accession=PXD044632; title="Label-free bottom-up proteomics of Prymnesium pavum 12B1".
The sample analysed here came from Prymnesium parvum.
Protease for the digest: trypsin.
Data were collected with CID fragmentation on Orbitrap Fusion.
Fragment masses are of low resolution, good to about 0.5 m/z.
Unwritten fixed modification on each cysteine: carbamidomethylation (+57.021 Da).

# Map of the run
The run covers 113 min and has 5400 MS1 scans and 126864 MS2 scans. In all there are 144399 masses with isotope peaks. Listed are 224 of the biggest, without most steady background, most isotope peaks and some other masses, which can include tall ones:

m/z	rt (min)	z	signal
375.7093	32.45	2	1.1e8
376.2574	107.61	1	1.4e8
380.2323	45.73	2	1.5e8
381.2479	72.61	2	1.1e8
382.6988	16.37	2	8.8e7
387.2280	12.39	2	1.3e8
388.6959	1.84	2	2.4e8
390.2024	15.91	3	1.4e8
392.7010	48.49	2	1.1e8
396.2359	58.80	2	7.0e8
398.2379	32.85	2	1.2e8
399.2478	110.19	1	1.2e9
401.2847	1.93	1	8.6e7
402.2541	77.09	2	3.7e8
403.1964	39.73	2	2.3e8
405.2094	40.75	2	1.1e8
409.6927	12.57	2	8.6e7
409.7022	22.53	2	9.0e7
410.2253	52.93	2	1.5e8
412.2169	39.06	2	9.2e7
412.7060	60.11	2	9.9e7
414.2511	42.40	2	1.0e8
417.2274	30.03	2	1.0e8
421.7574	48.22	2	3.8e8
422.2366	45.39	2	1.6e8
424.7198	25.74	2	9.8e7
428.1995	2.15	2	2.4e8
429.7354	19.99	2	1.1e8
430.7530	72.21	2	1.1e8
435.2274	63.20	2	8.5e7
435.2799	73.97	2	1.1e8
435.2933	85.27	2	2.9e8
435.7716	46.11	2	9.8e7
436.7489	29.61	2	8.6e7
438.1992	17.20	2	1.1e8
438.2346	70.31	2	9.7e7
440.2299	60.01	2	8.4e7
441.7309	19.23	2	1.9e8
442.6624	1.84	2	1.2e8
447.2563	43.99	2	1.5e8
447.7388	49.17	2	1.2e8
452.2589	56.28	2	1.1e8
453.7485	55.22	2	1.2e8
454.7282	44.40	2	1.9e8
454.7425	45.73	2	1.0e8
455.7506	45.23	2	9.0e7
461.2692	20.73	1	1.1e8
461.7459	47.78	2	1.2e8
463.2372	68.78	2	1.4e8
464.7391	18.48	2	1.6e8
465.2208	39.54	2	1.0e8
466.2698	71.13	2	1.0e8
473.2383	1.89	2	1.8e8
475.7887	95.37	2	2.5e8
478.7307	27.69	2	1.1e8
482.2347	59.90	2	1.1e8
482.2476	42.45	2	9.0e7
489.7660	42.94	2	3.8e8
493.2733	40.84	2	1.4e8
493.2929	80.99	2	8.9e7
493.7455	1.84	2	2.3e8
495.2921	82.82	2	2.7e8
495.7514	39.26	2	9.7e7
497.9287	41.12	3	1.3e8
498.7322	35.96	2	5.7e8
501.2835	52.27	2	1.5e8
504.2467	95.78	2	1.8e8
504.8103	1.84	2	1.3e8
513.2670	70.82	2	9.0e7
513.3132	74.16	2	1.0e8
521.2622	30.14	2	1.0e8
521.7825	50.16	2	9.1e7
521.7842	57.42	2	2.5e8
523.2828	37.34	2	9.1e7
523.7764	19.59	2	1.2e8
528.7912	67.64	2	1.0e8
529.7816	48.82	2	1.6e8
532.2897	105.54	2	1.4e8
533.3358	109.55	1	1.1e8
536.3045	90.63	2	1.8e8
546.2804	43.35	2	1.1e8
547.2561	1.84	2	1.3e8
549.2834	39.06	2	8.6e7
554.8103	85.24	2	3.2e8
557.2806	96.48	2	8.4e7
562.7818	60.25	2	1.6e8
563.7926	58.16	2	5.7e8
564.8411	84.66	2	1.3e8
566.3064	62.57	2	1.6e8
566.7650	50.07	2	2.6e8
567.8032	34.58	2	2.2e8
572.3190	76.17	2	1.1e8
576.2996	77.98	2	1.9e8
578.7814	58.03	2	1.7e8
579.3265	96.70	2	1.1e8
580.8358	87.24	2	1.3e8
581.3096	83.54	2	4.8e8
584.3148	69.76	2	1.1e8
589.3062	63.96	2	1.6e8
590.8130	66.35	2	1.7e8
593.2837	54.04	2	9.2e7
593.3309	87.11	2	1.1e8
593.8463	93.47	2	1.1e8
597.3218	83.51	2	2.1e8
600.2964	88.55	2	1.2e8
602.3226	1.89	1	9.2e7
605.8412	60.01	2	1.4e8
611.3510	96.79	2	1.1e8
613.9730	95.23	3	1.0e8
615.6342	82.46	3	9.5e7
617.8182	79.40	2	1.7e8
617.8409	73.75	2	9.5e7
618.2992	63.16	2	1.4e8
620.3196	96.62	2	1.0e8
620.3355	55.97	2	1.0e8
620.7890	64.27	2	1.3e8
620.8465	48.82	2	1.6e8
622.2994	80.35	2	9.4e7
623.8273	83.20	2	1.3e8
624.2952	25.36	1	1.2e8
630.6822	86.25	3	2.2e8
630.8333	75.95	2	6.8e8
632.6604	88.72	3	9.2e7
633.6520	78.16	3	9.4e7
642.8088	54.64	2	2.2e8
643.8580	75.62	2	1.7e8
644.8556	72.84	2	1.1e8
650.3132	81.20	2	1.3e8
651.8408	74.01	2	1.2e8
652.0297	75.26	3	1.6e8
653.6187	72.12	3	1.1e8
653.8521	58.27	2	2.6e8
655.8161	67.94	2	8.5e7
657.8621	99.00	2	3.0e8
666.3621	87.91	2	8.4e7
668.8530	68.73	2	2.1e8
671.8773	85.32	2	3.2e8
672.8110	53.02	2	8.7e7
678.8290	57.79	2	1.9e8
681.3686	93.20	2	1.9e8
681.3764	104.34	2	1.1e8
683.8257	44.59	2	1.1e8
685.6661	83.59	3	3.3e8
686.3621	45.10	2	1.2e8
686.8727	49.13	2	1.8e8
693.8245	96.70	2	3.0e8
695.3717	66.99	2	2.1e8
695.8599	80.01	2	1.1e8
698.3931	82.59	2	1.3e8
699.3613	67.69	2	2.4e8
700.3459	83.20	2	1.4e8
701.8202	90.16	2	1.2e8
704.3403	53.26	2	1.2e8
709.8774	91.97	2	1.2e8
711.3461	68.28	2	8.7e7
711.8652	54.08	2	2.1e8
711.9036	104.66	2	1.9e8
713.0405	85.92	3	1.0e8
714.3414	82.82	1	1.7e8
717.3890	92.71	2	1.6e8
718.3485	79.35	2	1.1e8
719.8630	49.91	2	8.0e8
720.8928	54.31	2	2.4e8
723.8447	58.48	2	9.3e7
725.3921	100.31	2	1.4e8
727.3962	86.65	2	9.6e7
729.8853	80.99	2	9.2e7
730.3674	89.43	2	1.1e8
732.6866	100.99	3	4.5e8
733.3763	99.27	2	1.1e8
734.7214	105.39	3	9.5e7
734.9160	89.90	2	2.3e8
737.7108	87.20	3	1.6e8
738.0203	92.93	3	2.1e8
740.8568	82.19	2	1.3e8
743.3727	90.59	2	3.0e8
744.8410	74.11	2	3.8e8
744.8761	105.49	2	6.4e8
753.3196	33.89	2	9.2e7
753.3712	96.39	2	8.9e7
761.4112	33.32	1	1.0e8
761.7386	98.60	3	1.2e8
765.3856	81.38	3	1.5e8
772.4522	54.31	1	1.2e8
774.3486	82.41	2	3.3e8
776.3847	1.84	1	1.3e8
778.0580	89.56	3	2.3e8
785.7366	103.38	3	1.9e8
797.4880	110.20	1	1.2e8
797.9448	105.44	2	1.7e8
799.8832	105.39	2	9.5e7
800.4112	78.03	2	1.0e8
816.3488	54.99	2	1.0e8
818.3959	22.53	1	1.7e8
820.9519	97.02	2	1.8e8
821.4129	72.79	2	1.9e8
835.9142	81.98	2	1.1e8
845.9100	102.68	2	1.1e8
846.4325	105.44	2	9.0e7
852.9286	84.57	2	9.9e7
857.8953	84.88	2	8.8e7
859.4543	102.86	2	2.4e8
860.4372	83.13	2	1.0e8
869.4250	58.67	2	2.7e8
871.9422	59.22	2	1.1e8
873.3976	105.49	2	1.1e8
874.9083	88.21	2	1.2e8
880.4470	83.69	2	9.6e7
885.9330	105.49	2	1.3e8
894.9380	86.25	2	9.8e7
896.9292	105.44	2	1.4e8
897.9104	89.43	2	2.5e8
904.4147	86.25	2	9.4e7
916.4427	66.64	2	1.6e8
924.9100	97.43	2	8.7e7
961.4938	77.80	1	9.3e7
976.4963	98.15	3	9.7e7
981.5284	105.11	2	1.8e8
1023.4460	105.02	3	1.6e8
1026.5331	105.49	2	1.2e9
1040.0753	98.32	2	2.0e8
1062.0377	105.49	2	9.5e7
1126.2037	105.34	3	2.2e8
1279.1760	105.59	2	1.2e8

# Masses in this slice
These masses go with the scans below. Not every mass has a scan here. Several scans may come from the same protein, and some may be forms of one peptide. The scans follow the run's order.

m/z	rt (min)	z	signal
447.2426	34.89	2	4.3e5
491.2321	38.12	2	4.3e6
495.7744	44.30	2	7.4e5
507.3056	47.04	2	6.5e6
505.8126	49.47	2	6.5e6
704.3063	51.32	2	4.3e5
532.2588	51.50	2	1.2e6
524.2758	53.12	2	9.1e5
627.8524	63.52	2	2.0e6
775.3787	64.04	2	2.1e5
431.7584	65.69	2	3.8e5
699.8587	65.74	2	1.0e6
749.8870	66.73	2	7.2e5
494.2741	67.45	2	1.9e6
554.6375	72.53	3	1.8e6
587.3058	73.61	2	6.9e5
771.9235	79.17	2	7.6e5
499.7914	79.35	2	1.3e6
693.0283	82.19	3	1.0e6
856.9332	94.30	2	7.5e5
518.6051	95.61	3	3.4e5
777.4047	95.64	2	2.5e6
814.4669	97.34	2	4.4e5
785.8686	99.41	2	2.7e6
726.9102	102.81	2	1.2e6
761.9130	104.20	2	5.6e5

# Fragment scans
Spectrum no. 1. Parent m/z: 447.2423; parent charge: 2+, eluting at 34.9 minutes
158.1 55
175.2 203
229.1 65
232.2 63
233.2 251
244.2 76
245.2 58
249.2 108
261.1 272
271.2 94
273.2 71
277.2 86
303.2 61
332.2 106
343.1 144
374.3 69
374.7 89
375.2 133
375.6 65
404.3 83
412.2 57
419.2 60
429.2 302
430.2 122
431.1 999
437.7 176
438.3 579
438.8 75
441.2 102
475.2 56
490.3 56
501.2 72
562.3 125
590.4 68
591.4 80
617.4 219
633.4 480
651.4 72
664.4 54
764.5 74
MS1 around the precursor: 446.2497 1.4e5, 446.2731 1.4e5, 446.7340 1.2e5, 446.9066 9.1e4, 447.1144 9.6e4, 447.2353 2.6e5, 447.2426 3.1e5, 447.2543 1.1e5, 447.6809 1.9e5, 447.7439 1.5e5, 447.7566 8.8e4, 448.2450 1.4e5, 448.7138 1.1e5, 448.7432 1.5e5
Ions assigned: 175.2 (y1), 404.3 (y4), 475.2 (y5), 562.3 (y6), 633.4 (y7), 261.1 (b2), 332.2 (b3), 419.2 (b4), 490.3 (b5), 158.1 (y1-NH3), 233.2 (a2), 438.3 (precursor-H2O^2)
Shortlist:
1) LFASASAAR: 85%
Protein: Uncharacterized protein (AB1Y20_021191, A0AB34JJX8)

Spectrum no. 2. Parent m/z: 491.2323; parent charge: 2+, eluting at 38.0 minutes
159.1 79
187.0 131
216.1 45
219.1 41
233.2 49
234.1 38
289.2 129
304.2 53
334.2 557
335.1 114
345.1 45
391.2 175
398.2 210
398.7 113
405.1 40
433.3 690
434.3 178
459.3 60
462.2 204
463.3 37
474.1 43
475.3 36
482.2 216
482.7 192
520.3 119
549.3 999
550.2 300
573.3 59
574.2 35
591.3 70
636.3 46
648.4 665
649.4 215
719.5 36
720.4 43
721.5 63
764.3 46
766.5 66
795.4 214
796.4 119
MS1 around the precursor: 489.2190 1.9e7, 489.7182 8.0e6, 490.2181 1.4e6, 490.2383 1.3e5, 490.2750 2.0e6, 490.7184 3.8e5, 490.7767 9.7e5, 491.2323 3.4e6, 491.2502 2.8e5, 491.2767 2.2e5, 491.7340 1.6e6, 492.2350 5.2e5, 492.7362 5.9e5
Ions assigned: 304.2 (y2), 391.2 (y3), 462.2 (y4), 549.3 (y5), 648.4 (y6), 795.4 (y7), 398.2 (y7^2), 187.0 (b2), 334.2 (b3), 433.3 (b4), 520.3 (b5), 591.3 (b6), 573.3 (b6-H2O), 159.1 (a2), 482.2 (precursor-H2O^2), 434.3 (b4 M+1), 463.3 (y4 M+1), 550.2 (y5 M+1), 649.4 (y6 M+1), 796.4 (y7 M+1)
Shortlist:
1) DAFVSASER: 99%
Protein: Proteasome subunit beta (AB1Y20_012912, A0AB34IJ72)

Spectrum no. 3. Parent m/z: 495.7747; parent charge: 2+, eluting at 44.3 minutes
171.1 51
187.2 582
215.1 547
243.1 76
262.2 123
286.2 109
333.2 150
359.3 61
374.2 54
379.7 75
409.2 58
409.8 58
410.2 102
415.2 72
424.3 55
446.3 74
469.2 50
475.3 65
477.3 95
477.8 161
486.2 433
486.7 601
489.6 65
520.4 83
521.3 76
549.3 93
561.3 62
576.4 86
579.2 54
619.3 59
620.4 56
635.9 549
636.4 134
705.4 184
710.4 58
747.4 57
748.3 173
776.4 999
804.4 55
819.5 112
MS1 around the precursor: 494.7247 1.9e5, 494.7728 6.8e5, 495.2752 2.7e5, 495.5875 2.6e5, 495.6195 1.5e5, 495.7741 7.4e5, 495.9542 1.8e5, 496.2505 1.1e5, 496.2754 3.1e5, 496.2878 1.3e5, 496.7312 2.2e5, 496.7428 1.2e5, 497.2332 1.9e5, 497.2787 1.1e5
Ions assigned: 475.3 (y5), 576.4 (y6), 705.4 (y7), 776.4 (y8), 215.1 (b2), 286.2 (b3), 415.2 (b4), 379.7 (y8-H2O^2), 187.2 (a2), 486.7 (precursor-H2O^2)
Shortlist:
1) TLAETISAGK: 90%
Protein: Uncharacterized protein (AB1Y20_003450, A0AB34JE82)

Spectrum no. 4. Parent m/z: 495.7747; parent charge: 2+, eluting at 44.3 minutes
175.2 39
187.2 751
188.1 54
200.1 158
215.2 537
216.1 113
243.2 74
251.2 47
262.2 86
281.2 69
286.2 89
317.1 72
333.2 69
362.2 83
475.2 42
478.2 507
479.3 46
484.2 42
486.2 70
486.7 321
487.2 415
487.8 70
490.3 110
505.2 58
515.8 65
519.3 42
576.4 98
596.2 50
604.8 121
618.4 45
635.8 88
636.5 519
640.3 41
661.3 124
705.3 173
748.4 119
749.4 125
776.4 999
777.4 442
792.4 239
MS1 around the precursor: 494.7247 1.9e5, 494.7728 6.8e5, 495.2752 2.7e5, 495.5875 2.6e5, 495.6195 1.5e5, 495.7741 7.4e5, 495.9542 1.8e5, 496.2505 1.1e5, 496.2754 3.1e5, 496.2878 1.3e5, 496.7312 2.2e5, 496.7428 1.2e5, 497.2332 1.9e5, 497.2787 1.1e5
The same precursor as scan 3 and at about the same time. The peaks in common include that scan's b2, b3, y5, y6, y7 and y8.
Ions assigned: 362.2 (y4), 475.2 (y5), 576.4 (y6), 705.3 (y7), 776.4 (y8), 215.2 (b2), 286.2 (b3), 187.2 (a2), 487.2 (precursor-H2O^2), 777.4 (y8 M+1)
Shortlist:
1) TLAETISAGK: 98%
Protein: Uncharacterized protein (AB1Y20_003450, A0AB34JE82)

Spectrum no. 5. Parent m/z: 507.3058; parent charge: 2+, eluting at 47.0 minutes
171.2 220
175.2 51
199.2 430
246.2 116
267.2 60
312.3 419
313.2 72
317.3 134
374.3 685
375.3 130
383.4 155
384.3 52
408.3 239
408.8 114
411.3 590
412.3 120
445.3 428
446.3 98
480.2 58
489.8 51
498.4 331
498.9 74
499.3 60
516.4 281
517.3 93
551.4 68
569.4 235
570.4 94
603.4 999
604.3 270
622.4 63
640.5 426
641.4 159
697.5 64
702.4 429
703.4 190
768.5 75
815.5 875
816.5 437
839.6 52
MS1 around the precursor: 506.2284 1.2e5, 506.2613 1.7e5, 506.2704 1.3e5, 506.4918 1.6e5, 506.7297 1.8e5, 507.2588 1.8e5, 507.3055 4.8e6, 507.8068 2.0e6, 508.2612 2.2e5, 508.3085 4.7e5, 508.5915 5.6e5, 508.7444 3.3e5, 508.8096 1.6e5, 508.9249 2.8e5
Ions assigned: 175.2 (y1), 246.2 (y2), 317.3 (y3), 374.3 (y4), 445.3 (y5), 516.4 (y6), 603.4 (y7), 702.4 (y8), 815.5 (y9), 408.3 (y9^2), 199.2 (b2), 312.3 (b3), 411.3 (b4), 569.4 (b6), 640.5 (b7), 697.5 (b8), 768.5 (b9), 839.6 (b10), 480.2 (b5-H2O), 551.4 (b6-H2O), 622.4 (b7-H2O), 171.2 (a2), 383.4 (a4), 375.3 (y4 M+1), 412.3 (b4 M+1), 446.3 (y5 M+1), 517.3 (y6 M+1), 570.4 (b6 M+1), 604.3 (y7 M+1), 641.4 (b7 M+1), 703.4 (y8 M+1), 816.5 (y9 M+1)
Shortlist:
1) VVLVSAAGAAR: 99%
Protein: Glucosamine/galactosamine-6-phosphate isomerase domain-containing protein (AB1Y20_013779, A0AB34IE75)

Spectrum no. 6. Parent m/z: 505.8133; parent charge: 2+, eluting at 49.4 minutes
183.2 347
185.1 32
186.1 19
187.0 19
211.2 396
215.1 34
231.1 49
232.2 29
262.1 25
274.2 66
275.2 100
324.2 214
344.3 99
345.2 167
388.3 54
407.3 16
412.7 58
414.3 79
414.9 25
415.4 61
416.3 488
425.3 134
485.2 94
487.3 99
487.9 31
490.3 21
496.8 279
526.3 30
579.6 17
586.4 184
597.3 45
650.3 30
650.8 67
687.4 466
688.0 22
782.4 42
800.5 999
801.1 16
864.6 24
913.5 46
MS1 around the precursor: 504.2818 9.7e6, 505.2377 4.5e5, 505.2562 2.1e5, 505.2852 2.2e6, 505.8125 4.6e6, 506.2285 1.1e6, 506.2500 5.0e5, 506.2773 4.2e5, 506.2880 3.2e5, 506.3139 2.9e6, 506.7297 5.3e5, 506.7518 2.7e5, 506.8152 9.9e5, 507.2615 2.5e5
Ions assigned: 414.3 (y4), 485.2 (y5), 586.4 (y6), 687.4 (y7), 344.3 (y7^2), 800.5 (y8), 913.5 (y9), 211.2 (b2), 324.2 (b3), 425.3 (b4), 526.3 (b5), 597.3 (b6), 864.6 (b9), 782.4 (y8-H2O), 407.3 (b4-H2O), 183.2 (a2), 496.8 (precursor-H2O^2)
Shortlist:
1) PILTTAPVAK: 99%
Protein: Uncharacterized protein (AB1Y20_008875, A0AB34IRS4)

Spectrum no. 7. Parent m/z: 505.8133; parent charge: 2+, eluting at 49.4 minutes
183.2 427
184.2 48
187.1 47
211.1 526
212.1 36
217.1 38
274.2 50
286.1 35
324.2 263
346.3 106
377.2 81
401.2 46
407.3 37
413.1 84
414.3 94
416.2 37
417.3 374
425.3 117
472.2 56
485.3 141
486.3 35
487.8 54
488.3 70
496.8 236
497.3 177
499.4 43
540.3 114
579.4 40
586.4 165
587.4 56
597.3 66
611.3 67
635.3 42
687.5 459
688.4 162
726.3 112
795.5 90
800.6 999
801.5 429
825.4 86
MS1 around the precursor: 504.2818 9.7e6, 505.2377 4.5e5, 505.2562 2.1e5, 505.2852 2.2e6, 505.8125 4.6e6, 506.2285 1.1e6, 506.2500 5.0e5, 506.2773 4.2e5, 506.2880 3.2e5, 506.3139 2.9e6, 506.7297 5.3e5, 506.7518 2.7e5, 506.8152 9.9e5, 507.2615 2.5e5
The same precursor as scan 6 and at about the same time. The peaks in common include scan 6's b3, b4, b6, y4, y5, y6, y7 and y8.
Ions assigned: 414.3 (y4), 485.3 (y5), 586.4 (y6), 687.5 (y7), 800.6 (y8), 211.1 (b2), 324.2 (b3), 425.3 (b4), 597.3 (b6), 407.3 (b4-H2O), 579.4 (b6-H2O), 183.2 (a2), 496.8 (precursor-H2O^2), 486.3 (y5 M+1), 587.4 (y6 M+1), 688.4 (y7 M+1), 801.5 (y8 M+1)
Shortlist:
1) PILTTAPVAK: 99%
Protein: Uncharacterized protein (AB1Y20_008875, A0AB34IRS4)

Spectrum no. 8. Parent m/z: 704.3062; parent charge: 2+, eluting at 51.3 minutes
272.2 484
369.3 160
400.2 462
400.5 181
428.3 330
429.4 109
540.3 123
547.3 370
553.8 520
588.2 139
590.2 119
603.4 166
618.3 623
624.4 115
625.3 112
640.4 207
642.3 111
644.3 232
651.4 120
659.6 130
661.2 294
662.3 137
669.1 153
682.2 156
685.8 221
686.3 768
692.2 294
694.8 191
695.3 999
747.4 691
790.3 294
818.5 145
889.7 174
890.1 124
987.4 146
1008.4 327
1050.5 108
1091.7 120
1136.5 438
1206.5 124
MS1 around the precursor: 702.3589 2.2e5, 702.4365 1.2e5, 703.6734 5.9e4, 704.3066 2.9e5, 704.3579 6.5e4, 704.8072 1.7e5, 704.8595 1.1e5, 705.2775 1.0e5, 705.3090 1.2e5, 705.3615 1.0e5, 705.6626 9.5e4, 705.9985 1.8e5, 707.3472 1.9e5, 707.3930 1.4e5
Ions assigned: 272.2 (y2), 400.2 (y3), 547.3 (y4), 618.3 (y5), 747.4 (y6), 818.5 (y7), 1091.7 (y10), 1206.5 (y11), 590.2 (b6), 661.2 (b7), 790.3 (b8), 1008.4 (b10), 1136.5 (b11), 987.4 (y9-NH3), 695.3 (precursor-H2O^2), 662.3 (b7 M+1)
Shortlist:
1) NSDSDAAEAFQPR: 99%
Protein: Vesicle-fusing ATPase (AB1Y20_010555, A0AB34IRU6)

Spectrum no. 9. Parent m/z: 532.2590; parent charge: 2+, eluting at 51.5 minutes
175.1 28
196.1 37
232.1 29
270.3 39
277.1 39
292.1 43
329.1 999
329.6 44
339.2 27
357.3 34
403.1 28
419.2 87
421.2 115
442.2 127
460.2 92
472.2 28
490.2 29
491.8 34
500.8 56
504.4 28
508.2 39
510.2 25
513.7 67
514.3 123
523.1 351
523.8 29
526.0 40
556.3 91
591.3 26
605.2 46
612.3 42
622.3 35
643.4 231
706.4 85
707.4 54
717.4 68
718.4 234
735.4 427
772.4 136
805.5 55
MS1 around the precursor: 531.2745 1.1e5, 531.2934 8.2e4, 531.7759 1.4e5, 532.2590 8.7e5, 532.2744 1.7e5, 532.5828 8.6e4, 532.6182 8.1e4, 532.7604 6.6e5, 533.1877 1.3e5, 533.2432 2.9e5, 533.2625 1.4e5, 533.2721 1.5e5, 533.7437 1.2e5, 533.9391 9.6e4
Ions assigned: 175.1 (y1), 232.1 (y2), 329.1 (y3), 442.2 (y4), 556.3 (y5), 643.4 (y6), 772.4 (y7), 460.2 (y8^2), 292.1 (b3), 421.2 (b4), 508.2 (b5), 622.3 (b6), 735.4 (b7), 403.1 (b4-H2O), 490.2 (b5-H2O), 605.2 (b6-NH3), 717.4 (b7-H2O), 718.4 (b7-NH3), 523.1 (precursor-H2O^2)
Shortlist:
1) SGFESNIPGR: 99%
Protein: SART-1 family protein (AB1Y20_023684, A0AB34JEE4)

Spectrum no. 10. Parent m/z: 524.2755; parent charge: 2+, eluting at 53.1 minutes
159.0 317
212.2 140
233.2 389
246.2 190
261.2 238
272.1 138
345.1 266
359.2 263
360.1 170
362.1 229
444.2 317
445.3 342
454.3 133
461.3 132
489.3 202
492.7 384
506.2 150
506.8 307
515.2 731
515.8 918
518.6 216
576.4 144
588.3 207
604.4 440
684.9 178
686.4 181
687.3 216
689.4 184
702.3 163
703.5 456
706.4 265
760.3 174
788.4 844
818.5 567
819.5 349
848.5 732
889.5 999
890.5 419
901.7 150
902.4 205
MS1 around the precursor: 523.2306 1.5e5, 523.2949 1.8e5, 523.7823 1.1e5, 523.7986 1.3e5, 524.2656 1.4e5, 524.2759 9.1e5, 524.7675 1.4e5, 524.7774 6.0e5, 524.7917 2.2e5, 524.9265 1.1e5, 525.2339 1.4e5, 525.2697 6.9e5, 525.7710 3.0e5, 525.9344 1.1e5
Ions assigned: 246.2 (y2), 359.2 (y3), 604.4 (y5), 703.5 (y6), 818.5 (y7), 889.5 (y8), 445.3 (y8^2), 159.0 (b2), 345.1 (b4), 444.2 (b5), 689.4 (b7), 686.4 (y6-NH3), 212.2 (b3-H2O), 515.2 (precursor-H2O^2), 819.5 (y7 M+1), 890.5 (y8 M+1)
Shortlist:
1) ASADVNMIVK: 99%
Protein: Transcriptional regulatory protein (AB1Y20_017623, A0AB34JL21)

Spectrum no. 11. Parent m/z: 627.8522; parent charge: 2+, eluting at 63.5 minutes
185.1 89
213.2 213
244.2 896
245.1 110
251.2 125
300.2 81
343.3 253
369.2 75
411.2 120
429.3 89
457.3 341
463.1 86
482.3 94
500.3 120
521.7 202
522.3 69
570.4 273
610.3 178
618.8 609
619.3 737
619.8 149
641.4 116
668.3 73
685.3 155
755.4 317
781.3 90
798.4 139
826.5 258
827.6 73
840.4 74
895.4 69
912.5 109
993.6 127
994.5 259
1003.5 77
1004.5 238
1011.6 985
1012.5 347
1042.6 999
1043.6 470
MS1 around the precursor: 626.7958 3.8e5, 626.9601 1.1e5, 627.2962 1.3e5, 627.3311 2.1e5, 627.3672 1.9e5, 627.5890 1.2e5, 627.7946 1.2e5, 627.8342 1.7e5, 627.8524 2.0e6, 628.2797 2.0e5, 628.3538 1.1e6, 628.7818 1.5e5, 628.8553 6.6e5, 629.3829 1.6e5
Ions assigned: 244.2 (y2), 343.3 (y3), 457.3 (y4), 570.4 (y5), 641.4 (y6), 755.4 (y7), 826.5 (y8), 1042.6 (y10), 521.7 (y10^2), 213.2 (b2), 300.2 (b3), 429.3 (b4), 500.3 (b5), 685.3 (b7), 798.4 (b8), 912.5 (b9), 1011.6 (b10), 411.2 (b4-H2O), 482.3 (b5-H2O), 668.3 (b7-NH3), 781.3 (b8-NH3), 895.4 (b9-NH3), 993.6 (b10-H2O), 994.5 (b10-NH3), 185.1 (a2), 618.8 (precursor-H2O^2), 827.6 (y8 M+1), 1012.5 (b10 M+1), 1043.6 (y10 M+1)
Shortlist:
1) VLSEANALNVPK: 99%
Protein: Transcriptional regulatory protein (AB1Y20_017623, A0AB34JL21)

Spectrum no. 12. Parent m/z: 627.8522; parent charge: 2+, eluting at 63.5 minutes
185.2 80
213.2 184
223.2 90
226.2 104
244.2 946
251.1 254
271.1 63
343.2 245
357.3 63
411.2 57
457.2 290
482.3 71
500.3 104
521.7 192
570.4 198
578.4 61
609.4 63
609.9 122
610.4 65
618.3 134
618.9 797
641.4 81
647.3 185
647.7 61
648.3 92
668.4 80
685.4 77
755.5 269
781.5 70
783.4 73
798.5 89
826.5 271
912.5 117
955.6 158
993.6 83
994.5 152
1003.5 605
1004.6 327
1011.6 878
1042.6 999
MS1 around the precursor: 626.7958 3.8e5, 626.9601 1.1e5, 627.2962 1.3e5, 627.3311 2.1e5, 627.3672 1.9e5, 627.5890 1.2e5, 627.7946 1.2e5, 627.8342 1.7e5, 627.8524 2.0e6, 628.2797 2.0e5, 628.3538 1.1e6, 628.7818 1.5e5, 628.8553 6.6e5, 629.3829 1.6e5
The same precursor as scan 11 and at about the same time. Shared peaks include that scan's y3, y4, y5, y6, y7, y8, y10 and y10^2.
Ions assigned: 244.2 (y2), 343.2 (y3), 457.2 (y4), 570.4 (y5), 641.4 (y6), 755.5 (y7), 826.5 (y8), 955.6 (y9), 1042.6 (y10), 521.7 (y10^2), 578.4 (y11^2), 213.2 (b2), 500.3 (b5), 685.4 (b7), 798.5 (b8), 912.5 (b9), 1011.6 (b10), 226.2 (y2-H2O), 411.2 (b4-H2O), 482.3 (b5-H2O), 668.4 (b7-NH3), 781.5 (b8-NH3), 993.6 (b10-H2O), 994.5 (b10-NH3), 185.2 (a2), 618.9 (precursor-H2O^2)
Shortlist:
1) VLSEANALNVPK: 99%
Protein: Transcriptional regulatory protein (AB1Y20_017623, A0AB34JL21)

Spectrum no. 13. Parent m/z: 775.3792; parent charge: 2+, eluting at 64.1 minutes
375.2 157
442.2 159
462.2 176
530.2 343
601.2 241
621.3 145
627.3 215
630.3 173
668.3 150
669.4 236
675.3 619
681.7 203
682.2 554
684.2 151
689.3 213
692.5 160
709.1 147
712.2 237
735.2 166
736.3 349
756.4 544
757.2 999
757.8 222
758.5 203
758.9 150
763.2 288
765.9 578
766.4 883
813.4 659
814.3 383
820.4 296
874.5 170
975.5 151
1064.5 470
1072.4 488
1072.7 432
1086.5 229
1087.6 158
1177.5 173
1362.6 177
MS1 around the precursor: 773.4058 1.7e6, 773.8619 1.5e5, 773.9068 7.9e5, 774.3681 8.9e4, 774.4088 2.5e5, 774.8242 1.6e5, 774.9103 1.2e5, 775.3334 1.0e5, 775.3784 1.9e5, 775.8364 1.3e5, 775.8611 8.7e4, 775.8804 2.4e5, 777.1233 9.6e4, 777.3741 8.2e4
Ions assigned: 462.2 (y4), 820.4 (y8), 1064.5 (y10), 1177.5 (y11), 689.3 (y13^2), 601.2 (b6), 874.5 (b9), 975.5 (b10), 712.2 (b7-H2O), 766.4 (precursor-H2O^2)
Shortlist:
1) ATVTLDESGTLDEAK: 99%
Protein: SART-1 family protein (AB1Y20_023684, A0AB34JEE4)

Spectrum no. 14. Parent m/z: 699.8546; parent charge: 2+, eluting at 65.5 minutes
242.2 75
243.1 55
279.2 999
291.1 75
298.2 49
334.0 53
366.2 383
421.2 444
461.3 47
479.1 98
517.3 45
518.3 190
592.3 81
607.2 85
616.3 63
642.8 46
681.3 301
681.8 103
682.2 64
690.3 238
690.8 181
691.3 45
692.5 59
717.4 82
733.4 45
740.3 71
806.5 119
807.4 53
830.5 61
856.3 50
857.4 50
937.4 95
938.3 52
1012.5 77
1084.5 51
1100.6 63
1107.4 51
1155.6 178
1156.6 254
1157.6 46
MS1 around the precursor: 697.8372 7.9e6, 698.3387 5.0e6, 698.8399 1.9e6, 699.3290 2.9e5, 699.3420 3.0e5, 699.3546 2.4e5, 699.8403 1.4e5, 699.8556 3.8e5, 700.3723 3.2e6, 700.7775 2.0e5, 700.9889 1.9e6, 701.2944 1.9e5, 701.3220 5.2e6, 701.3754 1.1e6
Ions assigned: 291.1 (y3), 518.3 (y5), 692.5 (y7), 806.5 (y8), 937.4 (y9), 1100.6 (y10), 607.2 (y11^2), 642.8 (y12^2), 298.2 (b3), 461.3 (b4), 592.3 (b5), 1107.4 (b10), 690.3 (precursor-H2O^2), 807.4 (y8 M+1), 938.3 (y9 M+1)
Shortlist:
1) IALYMNSSQVSGK with an M+1 precursor: 99%
Protein: ADP,ATP carrier protein (AB1Y20_013107, A0AB34IMH3)

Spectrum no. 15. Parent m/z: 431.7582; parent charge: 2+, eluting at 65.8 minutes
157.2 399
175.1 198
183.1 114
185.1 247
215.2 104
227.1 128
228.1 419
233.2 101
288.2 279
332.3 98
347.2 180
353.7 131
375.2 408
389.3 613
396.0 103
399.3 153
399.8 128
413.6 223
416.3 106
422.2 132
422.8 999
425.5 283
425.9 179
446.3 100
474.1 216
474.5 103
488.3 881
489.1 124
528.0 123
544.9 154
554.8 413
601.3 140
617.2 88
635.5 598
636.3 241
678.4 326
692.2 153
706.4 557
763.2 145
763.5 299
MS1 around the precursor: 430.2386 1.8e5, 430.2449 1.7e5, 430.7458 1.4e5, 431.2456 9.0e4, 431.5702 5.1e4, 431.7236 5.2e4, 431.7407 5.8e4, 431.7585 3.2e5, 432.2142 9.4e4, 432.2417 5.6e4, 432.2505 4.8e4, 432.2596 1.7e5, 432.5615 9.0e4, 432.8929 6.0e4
Ions assigned: 175.1 (y1), 288.2 (y2), 389.3 (y3), 488.3 (y4), 635.5 (y5), 706.4 (y6), 353.7 (y6^2), 763.5 (y7), 157.2 (b2), 228.1 (b3), 375.2 (b4), 474.1 (b5), 347.2 (a4), 446.3 (a5), 422.8 (precursor-H2O^2), 636.3 (y5 M+1)
Shortlist:
1) VGAFVTLR: 99%
Protein: Major facilitator superfamily (MFS) profile domain-containing protein (AB1Y20_010996, A0AB34IM05)

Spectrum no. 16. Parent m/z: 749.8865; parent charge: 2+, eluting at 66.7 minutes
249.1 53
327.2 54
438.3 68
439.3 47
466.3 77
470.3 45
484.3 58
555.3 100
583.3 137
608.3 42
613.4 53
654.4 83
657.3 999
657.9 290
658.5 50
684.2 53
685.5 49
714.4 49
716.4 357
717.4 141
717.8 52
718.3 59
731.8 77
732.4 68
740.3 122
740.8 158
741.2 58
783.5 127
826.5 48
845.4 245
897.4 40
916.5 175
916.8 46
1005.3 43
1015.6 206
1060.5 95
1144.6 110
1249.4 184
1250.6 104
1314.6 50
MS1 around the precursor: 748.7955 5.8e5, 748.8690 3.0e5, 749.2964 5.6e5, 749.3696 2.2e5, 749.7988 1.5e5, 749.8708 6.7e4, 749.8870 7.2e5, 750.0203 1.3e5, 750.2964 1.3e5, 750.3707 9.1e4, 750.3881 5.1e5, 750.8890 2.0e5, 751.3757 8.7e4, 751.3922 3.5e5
Ions assigned: 716.4 (y8), 845.4 (y9), 916.5 (y10), 1015.6 (y11), 1144.6 (y12), 1314.6 (y14), 657.9 (y14^2), 484.3 (b5), 583.3 (b6), 654.4 (b7), 783.5 (b8), 466.3 (b5-H2O), 327.2 (a4), 555.3 (a6), 740.8 (precursor-H2O^2), 717.4 (y8 M+1)
Shortlist:
1) IAGLEVAEPTGADAGK: 90%
Protein: SEC7 domain-containing protein (AB1Y20_001083, A0AB34K9V1)

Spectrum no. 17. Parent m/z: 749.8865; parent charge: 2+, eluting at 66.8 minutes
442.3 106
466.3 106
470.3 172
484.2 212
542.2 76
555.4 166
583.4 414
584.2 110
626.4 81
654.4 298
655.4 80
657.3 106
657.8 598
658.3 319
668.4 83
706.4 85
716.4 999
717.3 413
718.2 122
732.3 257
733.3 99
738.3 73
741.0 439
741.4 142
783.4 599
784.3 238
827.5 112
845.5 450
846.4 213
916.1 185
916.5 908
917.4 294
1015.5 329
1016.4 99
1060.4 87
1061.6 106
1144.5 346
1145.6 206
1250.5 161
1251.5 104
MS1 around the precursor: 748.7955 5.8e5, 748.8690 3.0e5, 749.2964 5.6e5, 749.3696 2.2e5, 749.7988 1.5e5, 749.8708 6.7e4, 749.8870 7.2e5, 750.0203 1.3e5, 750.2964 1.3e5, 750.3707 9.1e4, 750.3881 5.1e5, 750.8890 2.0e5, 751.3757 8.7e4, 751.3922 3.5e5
The same precursor as scan 16 and at about the same time. Shared peaks include scan 16's b7, b8, y8, y9, y10, y11, y12 and y14^2.
Ions assigned: 716.4 (y8), 845.5 (y9), 916.5 (y10), 1015.5 (y11), 1144.5 (y12), 657.8 (y14^2), 484.2 (b5), 583.4 (b6), 654.4 (b7), 783.4 (b8), 466.3 (b5-H2O), 555.4 (a6), 626.4 (a7), 741.0 (precursor-H2O^2), 584.2 (b6 M+1), 655.4 (b7 M+1), 717.3 (y8 M+1), 784.3 (b8 M+1), 846.4 (y9 M+1), 917.4 (y10 M+1), 1016.4 (y11 M+1), 1145.6 (y12 M+1)
Shortlist:
1) IAGLEVAEPTGADAGK: 90%
Protein: SEC7 domain-containing protein (AB1Y20_001083, A0AB34K9V1)

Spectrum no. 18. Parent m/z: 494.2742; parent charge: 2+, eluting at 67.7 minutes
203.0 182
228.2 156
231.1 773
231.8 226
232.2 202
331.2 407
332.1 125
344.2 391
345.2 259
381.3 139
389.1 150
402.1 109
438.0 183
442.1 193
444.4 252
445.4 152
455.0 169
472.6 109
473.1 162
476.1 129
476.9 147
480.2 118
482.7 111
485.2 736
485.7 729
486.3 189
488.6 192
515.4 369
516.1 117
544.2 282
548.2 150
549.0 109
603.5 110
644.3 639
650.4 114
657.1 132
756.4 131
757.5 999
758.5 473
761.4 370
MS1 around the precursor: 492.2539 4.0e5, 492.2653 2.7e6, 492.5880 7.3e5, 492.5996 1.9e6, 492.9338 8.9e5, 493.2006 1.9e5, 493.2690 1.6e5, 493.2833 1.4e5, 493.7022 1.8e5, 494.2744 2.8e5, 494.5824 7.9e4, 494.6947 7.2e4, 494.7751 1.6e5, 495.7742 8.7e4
Ions assigned: 331.2 (y3), 444.4 (y4), 515.4 (y5), 644.3 (y6), 757.5 (y7), 231.1 (b2), 344.2 (b3), 473.1 (b4), 544.2 (b5), 756.4 (b7), 203.0 (a2), 485.2 (precursor-H2O^2), 758.5 (y7 M+1)
Shortlist:
1) TELEAIVGR: 99%
Protein: Glutaredoxin domain-containing protein (AB1Y20_003532, A0AB34J447)

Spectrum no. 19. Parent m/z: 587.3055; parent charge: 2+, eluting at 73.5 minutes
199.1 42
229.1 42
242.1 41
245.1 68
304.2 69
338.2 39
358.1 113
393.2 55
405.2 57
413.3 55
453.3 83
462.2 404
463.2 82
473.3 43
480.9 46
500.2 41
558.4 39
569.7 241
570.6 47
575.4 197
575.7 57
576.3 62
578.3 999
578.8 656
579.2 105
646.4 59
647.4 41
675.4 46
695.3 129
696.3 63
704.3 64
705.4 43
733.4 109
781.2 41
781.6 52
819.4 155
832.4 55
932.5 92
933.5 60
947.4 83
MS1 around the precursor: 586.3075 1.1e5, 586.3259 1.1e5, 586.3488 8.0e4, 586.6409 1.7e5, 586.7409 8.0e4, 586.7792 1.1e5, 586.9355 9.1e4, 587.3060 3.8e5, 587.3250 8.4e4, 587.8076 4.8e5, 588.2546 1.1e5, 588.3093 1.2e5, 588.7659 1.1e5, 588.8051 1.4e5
Ions assigned: 304.2 (y2), 405.2 (y3), 462.2 (y4), 575.4 (y5), 704.3 (y6), 819.4 (y7), 932.5 (y8), 242.1 (b2), 558.4 (y5-NH3), 338.2 (b3-NH3), 453.3 (b4-NH3), 695.3 (b6-NH3), 578.3 (precursor-H2O^2), 463.2 (y4 M+1), 696.3 (b6-NH3 M+1), 933.5 (y8 M+1)
Shortlist:
1) QLLDELGTER: 99%
Protein: Vesicle-fusing ATPase (AB1Y20_010555, A0AB34IRU6)

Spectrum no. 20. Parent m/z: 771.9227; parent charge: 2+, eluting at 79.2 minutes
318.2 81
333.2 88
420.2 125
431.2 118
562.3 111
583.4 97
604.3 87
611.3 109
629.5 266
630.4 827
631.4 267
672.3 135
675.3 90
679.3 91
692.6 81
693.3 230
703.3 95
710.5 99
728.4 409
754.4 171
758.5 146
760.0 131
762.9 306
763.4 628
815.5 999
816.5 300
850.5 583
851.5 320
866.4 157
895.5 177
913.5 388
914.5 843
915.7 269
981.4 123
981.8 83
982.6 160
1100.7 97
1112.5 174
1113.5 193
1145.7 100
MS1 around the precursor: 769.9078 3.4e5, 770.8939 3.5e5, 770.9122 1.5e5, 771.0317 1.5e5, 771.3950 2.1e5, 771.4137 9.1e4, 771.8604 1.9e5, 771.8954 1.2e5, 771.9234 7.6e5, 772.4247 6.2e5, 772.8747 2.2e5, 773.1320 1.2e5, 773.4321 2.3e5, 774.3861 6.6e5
Ions assigned: 333.2 (y3), 420.2 (y4), 630.4 (y6), 758.5 (y7), 815.5 (y8), 914.5 (y9), 1100.7 (y11), 728.4 (b7), 913.5 (b9), 611.3 (b6-H2O), 710.5 (b7-H2O), 895.5 (b9-H2O), 982.6 (a10), 763.4 (precursor-H2O^2), 631.4 (y6 M+1), 816.5 (y8 M+1), 915.7 (y9 M+1)
Shortlist:
1) LLTDSVVGQPLSSAR: 99%
Protein: Serine/threonine-protein phosphatase 2A activator (AB1Y20_012904, A0AB34ILN6)

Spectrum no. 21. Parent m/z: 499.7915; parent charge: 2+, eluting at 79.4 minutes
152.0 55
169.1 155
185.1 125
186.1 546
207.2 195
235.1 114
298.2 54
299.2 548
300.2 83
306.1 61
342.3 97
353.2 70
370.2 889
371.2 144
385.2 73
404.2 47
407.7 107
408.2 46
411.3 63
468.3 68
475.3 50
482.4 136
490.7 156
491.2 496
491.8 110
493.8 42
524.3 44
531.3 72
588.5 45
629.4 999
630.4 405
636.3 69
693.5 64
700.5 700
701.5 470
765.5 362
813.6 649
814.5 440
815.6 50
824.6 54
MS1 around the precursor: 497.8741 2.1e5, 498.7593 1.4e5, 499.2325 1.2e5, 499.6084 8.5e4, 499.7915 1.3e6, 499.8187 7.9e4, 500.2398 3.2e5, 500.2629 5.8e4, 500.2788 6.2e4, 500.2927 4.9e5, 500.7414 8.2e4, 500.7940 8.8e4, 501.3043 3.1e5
Ions assigned: 306.1 (y2), 629.4 (y5), 700.5 (y6), 813.6 (y7), 407.7 (y7^2), 186.1 (b2), 299.2 (b3), 370.2 (b4), 693.5 (b7), 824.6 (b8), 169.1 (b2-NH3), 353.2 (b4-NH3), 342.3 (a4), 491.2 (precursor-H2O^2), 371.2 (b4 M+1), 630.4 (y5 M+1), 814.5 (y7 M+1)
Shortlist:
1) GQLAPLLMR: 99%
Protein: Glutaredoxin domain-containing protein (AB1Y20_003532, A0AB34J447)

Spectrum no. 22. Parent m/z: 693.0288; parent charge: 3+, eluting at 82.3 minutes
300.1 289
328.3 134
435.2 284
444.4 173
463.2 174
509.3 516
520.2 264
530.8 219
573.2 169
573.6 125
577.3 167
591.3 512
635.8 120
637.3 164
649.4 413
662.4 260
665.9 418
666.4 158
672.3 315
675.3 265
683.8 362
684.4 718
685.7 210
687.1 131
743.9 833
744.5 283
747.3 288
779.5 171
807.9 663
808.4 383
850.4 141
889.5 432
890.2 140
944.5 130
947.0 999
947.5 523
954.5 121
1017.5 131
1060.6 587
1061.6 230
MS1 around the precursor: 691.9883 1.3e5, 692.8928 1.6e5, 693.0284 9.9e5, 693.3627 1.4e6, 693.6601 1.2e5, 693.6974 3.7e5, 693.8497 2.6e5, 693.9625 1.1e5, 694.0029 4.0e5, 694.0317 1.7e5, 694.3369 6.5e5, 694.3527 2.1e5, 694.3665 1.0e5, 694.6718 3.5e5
Ions assigned: 444.4 (y4), 850.4 (y7), 1060.6 (y9), 530.8 (y9^2), 637.3 (y11^2), 665.9 (y12^2), 743.9 (y14^2), 779.5 (y15^2), 807.9 (y16^2), 889.5 (y17^2), 947.0 (y18^2), 300.1 (b3), 463.2 (b4), 520.2 (b5), 591.3 (b6), 747.3 (b8), 1017.5 (b11), 509.3 (b11^2), 672.3 (b7-H2O), 573.2 (y5 or b6-H2O), 662.4 (a7 or b14-H2O^2), 687.1 (precursor-H2O^3), 1061.6 (y9 M+1)
Shortlist:
1) ALDYGAVGGGRPINYEAVVR: 99%
Protein: ADP,ATP carrier protein (AB1Y20_013107, A0AB34IMH3)

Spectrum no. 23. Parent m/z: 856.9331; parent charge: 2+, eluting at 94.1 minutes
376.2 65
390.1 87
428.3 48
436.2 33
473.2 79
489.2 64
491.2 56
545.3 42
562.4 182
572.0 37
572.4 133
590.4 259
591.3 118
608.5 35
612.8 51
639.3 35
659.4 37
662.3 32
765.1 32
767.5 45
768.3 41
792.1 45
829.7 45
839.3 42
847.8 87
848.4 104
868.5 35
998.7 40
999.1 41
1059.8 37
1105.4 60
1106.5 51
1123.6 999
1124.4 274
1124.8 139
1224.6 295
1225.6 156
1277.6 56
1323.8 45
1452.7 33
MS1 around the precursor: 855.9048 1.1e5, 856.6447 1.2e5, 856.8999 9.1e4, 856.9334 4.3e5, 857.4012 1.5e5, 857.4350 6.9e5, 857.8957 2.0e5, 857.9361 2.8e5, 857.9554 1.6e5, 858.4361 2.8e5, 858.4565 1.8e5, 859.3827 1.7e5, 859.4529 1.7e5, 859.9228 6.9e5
Ions assigned: 436.2 (y4), 608.5 (y6), 868.5 (y8), 1123.6 (y11), 1224.6 (y12), 612.8 (y12^2), 1323.8 (y13), 662.3 (y13^2), 1452.7 (y14), 390.1 (b3), 489.2 (b4), 590.4 (b5), 1277.6 (b12), 572.4 (b5-H2O), 659.4 (a6), 562.4 (a5 or y11^2), 847.8 (precursor-H2O^2), 1124.4 (y11 M+1), 1225.6 (y12 M+1)
Shortlist:
1) LFEVTPGTM[Oxidation]LATGGFR: 90%
Protein: Proteasome subunit beta (AB1Y20_012912, A0AB34IJ72)

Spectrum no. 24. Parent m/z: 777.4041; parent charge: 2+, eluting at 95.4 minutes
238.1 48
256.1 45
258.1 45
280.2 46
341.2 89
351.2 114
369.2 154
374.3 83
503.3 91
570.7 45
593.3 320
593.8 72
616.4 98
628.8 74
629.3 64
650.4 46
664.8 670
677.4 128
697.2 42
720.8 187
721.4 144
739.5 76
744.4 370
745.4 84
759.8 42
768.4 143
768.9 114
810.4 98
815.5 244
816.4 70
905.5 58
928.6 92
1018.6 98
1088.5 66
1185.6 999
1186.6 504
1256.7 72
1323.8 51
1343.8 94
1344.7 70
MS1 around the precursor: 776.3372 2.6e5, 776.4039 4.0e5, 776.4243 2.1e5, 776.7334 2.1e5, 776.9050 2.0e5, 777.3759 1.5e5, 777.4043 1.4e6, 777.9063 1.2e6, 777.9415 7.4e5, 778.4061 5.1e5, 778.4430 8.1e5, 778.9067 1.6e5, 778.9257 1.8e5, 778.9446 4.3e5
Ions assigned: 374.3 (y4), 503.3 (y5), 616.4 (y6), 744.4 (y8), 815.5 (y9), 928.6 (y10), 1088.5 (y11), 1185.6 (y12), 593.3 (y12^2), 1256.7 (y13), 628.8 (y13^2), 1343.8 (y14), 720.8 (y15^2), 369.2 (b4), 739.5 (b7), 810.4 (b8), 280.2 (b3-H2O), 351.2 (b4-H2O), 721.4 (b7-H2O), 341.2 (a4), 768.4 (precursor-H2O^2), 745.4 (y8 M+1), 816.4 (y9 M+1), 1186.6 (y12 M+1), 1344.7 (y14 M+1)
Shortlist:
1) LPSAPCLAGALEAAGR: 99%
Protein: Glucosamine/galactosamine-6-phosphate isomerase domain-containing protein (AB1Y20_013779, A0AB34IE75)

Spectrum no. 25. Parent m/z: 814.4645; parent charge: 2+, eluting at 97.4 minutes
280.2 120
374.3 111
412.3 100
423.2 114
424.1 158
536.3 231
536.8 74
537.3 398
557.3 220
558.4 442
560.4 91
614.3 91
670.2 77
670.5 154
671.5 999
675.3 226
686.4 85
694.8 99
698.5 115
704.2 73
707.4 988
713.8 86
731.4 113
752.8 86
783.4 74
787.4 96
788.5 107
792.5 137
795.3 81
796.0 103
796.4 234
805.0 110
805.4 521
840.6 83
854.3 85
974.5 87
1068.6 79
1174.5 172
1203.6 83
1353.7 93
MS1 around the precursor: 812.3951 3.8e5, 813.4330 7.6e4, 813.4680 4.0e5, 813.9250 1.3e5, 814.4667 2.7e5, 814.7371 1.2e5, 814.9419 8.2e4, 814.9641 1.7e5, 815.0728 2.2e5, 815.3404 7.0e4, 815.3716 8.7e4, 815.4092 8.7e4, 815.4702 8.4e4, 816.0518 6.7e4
Ions assigned: 374.3 (y3), 560.4 (y5), 675.3 (y6), 788.5 (y7), 974.5 (y9), 1203.6 (y11), 707.4 (y13^2), 840.6 (b8), 1068.6 (b10), 1353.7 (b13), 698.5 (y13-H2O^2), 536.3 (b5-NH3), 805.4 (precursor-H2O^2)
Shortlist:
1) LTPLQTSVLDSVVQK: 99%
Protein: Non-specific serine/threonine protein kinase (AB1Y20_010389, A0AB34IQY6)

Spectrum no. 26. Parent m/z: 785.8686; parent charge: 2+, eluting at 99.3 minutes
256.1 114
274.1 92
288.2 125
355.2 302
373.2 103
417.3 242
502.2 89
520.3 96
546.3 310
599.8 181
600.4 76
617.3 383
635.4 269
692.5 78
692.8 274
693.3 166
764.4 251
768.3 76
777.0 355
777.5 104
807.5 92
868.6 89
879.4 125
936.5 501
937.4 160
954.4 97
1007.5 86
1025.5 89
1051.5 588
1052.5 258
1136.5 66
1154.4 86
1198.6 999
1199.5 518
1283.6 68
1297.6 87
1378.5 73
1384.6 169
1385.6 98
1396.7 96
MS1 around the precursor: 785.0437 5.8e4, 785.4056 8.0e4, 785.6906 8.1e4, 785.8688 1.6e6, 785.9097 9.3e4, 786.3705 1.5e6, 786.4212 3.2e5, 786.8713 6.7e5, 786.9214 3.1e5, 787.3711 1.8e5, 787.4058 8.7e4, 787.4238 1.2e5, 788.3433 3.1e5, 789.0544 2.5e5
Ions assigned: 288.2 (y2), 417.3 (y3), 546.3 (y4), 617.3 (y5), 764.4 (y6), 879.4 (y7), 936.5 (y8), 1051.5 (y9), 1198.6 (y10), 599.8 (y10^2), 1297.6 (y11), 1384.6 (y12), 692.8 (y12^2), 274.1 (b3), 373.2 (b4), 520.3 (b5), 635.4 (b6), 692.5 (b7), 807.5 (b8), 954.4 (b9), 1025.5 (b10), 1154.4 (b11), 1283.6 (b12), 1396.7 (b13), 600.4 (y5-NH3), 256.1 (b3-H2O), 355.2 (b4-H2O), 502.2 (b5-H2O), 1007.5 (b10-H2O), 1136.5 (b11-H2O), 1378.5 (b13-H2O), 777.0 (precursor-H2O^2), 937.4 (y8 M+1), 1052.5 (y9 M+1), 1199.5 (y10 M+1), 1385.6 (y12 M+1)
Shortlist:
1) SVSVFDGDFAEEIR: 99%
Protein: Glucosamine/galactosamine-6-phosphate isomerase domain-containing protein (AB1Y20_013779, A0AB34IE75)

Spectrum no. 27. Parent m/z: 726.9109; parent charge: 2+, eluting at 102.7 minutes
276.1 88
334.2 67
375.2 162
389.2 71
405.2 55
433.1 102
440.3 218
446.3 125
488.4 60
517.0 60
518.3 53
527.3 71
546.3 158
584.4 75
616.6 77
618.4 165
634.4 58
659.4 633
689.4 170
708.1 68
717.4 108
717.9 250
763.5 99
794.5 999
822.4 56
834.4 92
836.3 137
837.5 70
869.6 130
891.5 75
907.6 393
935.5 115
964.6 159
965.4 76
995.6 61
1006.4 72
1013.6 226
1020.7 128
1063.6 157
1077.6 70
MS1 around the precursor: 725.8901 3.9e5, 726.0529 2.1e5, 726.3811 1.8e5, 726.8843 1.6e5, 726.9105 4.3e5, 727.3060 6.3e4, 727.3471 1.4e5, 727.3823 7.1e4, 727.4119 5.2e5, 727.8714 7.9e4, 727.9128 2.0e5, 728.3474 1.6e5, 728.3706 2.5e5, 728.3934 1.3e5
Ions assigned: 440.3 (y4), 527.3 (y5), 584.4 (y6), 794.5 (y8), 907.6 (y9), 1020.7 (y10), 334.2 (b3), 433.1 (b4), 546.3 (b5), 659.4 (b6), 869.6 (b8), 1013.6 (b10), 995.6 (b10-H2O), 405.2 (a4), 717.9 (precursor-H2O^2)
Shortlist:
1) AFDVILPLGSPPAR: 99%
Protein: 50S ribosomal protein L13 (AB1Y20_020765, A0AB34K0D9)

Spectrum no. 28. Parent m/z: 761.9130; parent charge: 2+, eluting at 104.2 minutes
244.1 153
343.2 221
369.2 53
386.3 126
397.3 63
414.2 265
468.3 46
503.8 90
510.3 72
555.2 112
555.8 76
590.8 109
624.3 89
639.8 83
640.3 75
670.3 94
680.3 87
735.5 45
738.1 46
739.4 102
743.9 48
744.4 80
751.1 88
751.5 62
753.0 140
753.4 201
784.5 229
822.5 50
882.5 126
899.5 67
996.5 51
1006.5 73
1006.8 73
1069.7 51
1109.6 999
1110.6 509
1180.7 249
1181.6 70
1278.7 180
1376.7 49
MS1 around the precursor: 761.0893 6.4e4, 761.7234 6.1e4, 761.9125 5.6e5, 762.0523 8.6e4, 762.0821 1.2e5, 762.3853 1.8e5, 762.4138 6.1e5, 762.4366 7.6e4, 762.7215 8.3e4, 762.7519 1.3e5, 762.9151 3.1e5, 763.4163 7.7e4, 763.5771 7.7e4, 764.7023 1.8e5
Ions assigned: 784.5 (y7), 899.5 (y8), 1109.6 (y10), 555.2 (y10^2), 1180.7 (y11), 590.8 (y11^2), 640.3 (y12^2), 244.1 (b2), 343.2 (b3), 414.2 (b4), 624.3 (b6), 739.4 (b7), 1376.7 (b13), 670.3 (y6-NH3), 882.5 (y8-NH3), 386.3 (a4), 753.0 (precursor-H2O^2), 1110.6 (y10 M+1), 1181.6 (y11 M+1)
Shortlist:
1) WGVAPIDPLEAVQK: 90%
Protein: Uncharacterized protein (AB1Y20_003450, A0AB34JE82)

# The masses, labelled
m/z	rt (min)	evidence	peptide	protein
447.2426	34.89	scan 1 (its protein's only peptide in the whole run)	LFASASAAR	Uncharacterized protein (A0AB34JJX8) (rests on one peptide)
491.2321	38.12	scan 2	DAFVSASER	Proteasome subunit beta (A0AB34IJ72)
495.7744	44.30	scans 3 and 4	TLAETISAGK	Uncharacterized protein (A0AB34JE82)
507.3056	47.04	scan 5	VVLVSAAGAAR	Glucosamine/galactosamine-6-phosphate isomerase domain-containing protein (A0AB34IE75)
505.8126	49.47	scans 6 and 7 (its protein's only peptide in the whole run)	PILTTAPVAK	Uncharacterized protein (A0AB34IRS4) (rests on one peptide)
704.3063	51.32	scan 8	NSDSDAAEAFQPR	Vesicle-fusing ATPase (A0AB34IRU6)
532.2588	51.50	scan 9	SGFESNIPGR	SART-1 family protein (A0AB34JEE4)
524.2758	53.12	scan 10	ASADVNMIVK	Transcriptional regulatory protein (A0AB34JL21)
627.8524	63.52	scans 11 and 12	VLSEANALNVPK	Transcriptional regulatory protein (A0AB34JL21)
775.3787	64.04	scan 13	ATVTLDESGTLDEAK	SART-1 family protein (A0AB34JEE4)
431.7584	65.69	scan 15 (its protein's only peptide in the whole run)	VGAFVTLR	Major facilitator superfamily (MFS) profile domain-containing protein (A0AB34IM05) (rests on one peptide)
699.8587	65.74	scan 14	IALYMNSSQVSGK with an M+1 precursor	ADP,ATP carrier protein (A0AB34IMH3)
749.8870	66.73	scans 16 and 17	IAGLEVAEPTGADAGK	SEC7 domain-containing protein (A0AB34K9V1)
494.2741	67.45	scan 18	TELEAIVGR	Glutaredoxin domain-containing protein (A0AB34J447)
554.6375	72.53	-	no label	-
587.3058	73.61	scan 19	QLLDELGTER	Vesicle-fusing ATPase (A0AB34IRU6)
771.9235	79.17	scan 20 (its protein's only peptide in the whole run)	LLTDSVVGQPLSSAR	Serine/threonine-protein phosphatase 2A activator (A0AB34ILN6) (rests on one peptide)
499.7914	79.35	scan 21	GQLAPLLMR	Glutaredoxin domain-containing protein (A0AB34J447)
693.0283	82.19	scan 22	ALDYGAVGGGRPINYEAVVR	ADP,ATP carrier protein (A0AB34IMH3)
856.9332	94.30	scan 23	LFEVTPGTM[Oxidation]LATGGFR	Proteasome subunit beta (A0AB34IJ72)
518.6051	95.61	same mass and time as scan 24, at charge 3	LPSAPCLAGALEAAGR	Glucosamine/galactosamine-6-phosphate isomerase domain-containing protein (A0AB34IE75)
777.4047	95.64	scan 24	LPSAPCLAGALEAAGR	Glucosamine/galactosamine-6-phosphate isomerase domain-containing protein (A0AB34IE75)
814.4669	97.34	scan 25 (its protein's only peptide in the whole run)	LTPLQTSVLDSVVQK	Non-specific serine/threonine protein kinase (A0AB34IQY6) (rests on one peptide)
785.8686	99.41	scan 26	SVSVFDGDFAEEIR	Glucosamine/galactosamine-6-phosphate isomerase domain-containing protein (A0AB34IE75)
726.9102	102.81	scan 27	AFDVILPLGSPPAR	50S ribosomal protein L13 (A0AB34K0D9)
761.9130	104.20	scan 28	WGVAPIDPLEAVQK	Uncharacterized protein (A0AB34JE82)

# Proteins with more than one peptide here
- Scans 2 and 23: 2 peptides of Proteasome subunit beta (AB1Y20_012912, A0AB34IJ72). These scans cover residues 69-84 and 208-216 of its 244 residues.
- Scans 3, 4 and 28: 2 peptides of Uncharacterized protein (AB1Y20_003450, A0AB34JE82). These scans cover residues 128-141 and 305-314 of its 438 residues.
- Scans 5, 24 and 26: 3 peptides of Glucosamine/galactosamine-6-phosphate isomerase domain-containing protein (AB1Y20_013779, A0AB34IE75). These scans cover residues 38-51, 103-118 and 217-227 of its 277 residues.
- Scans 8 and 19: 2 peptides of Vesicle-fusing ATPase (AB1Y20_010555, A0AB34IRU6). These scans cover residues 39-51 and 269-278 of its 557 residues.
- Scans 9 and 13: 2 peptides of SART-1 family protein (AB1Y20_023684, A0AB34JEE4). These scans cover residues 236-250 and 692-701 of its 717 residues.
- Scans 10, 11 and 12: 2 peptides of Transcriptional regulatory protein (AB1Y20_017623, A0AB34JL21). These scans cover residues 89-100 and 145-154 of its 284 residues.
- Scans 14 and 22: 2 peptides of ADP,ATP carrier protein (AB1Y20_013107, A0AB34IMH3). These scans cover residues 58-70 and 267-286 of its 343 residues.
- Scans 18 and 21: 2 peptides of Glutaredoxin domain-containing protein (AB1Y20_003532, A0AB34J447). These scans cover residues 115-123 and 154-162 of its 172 residues.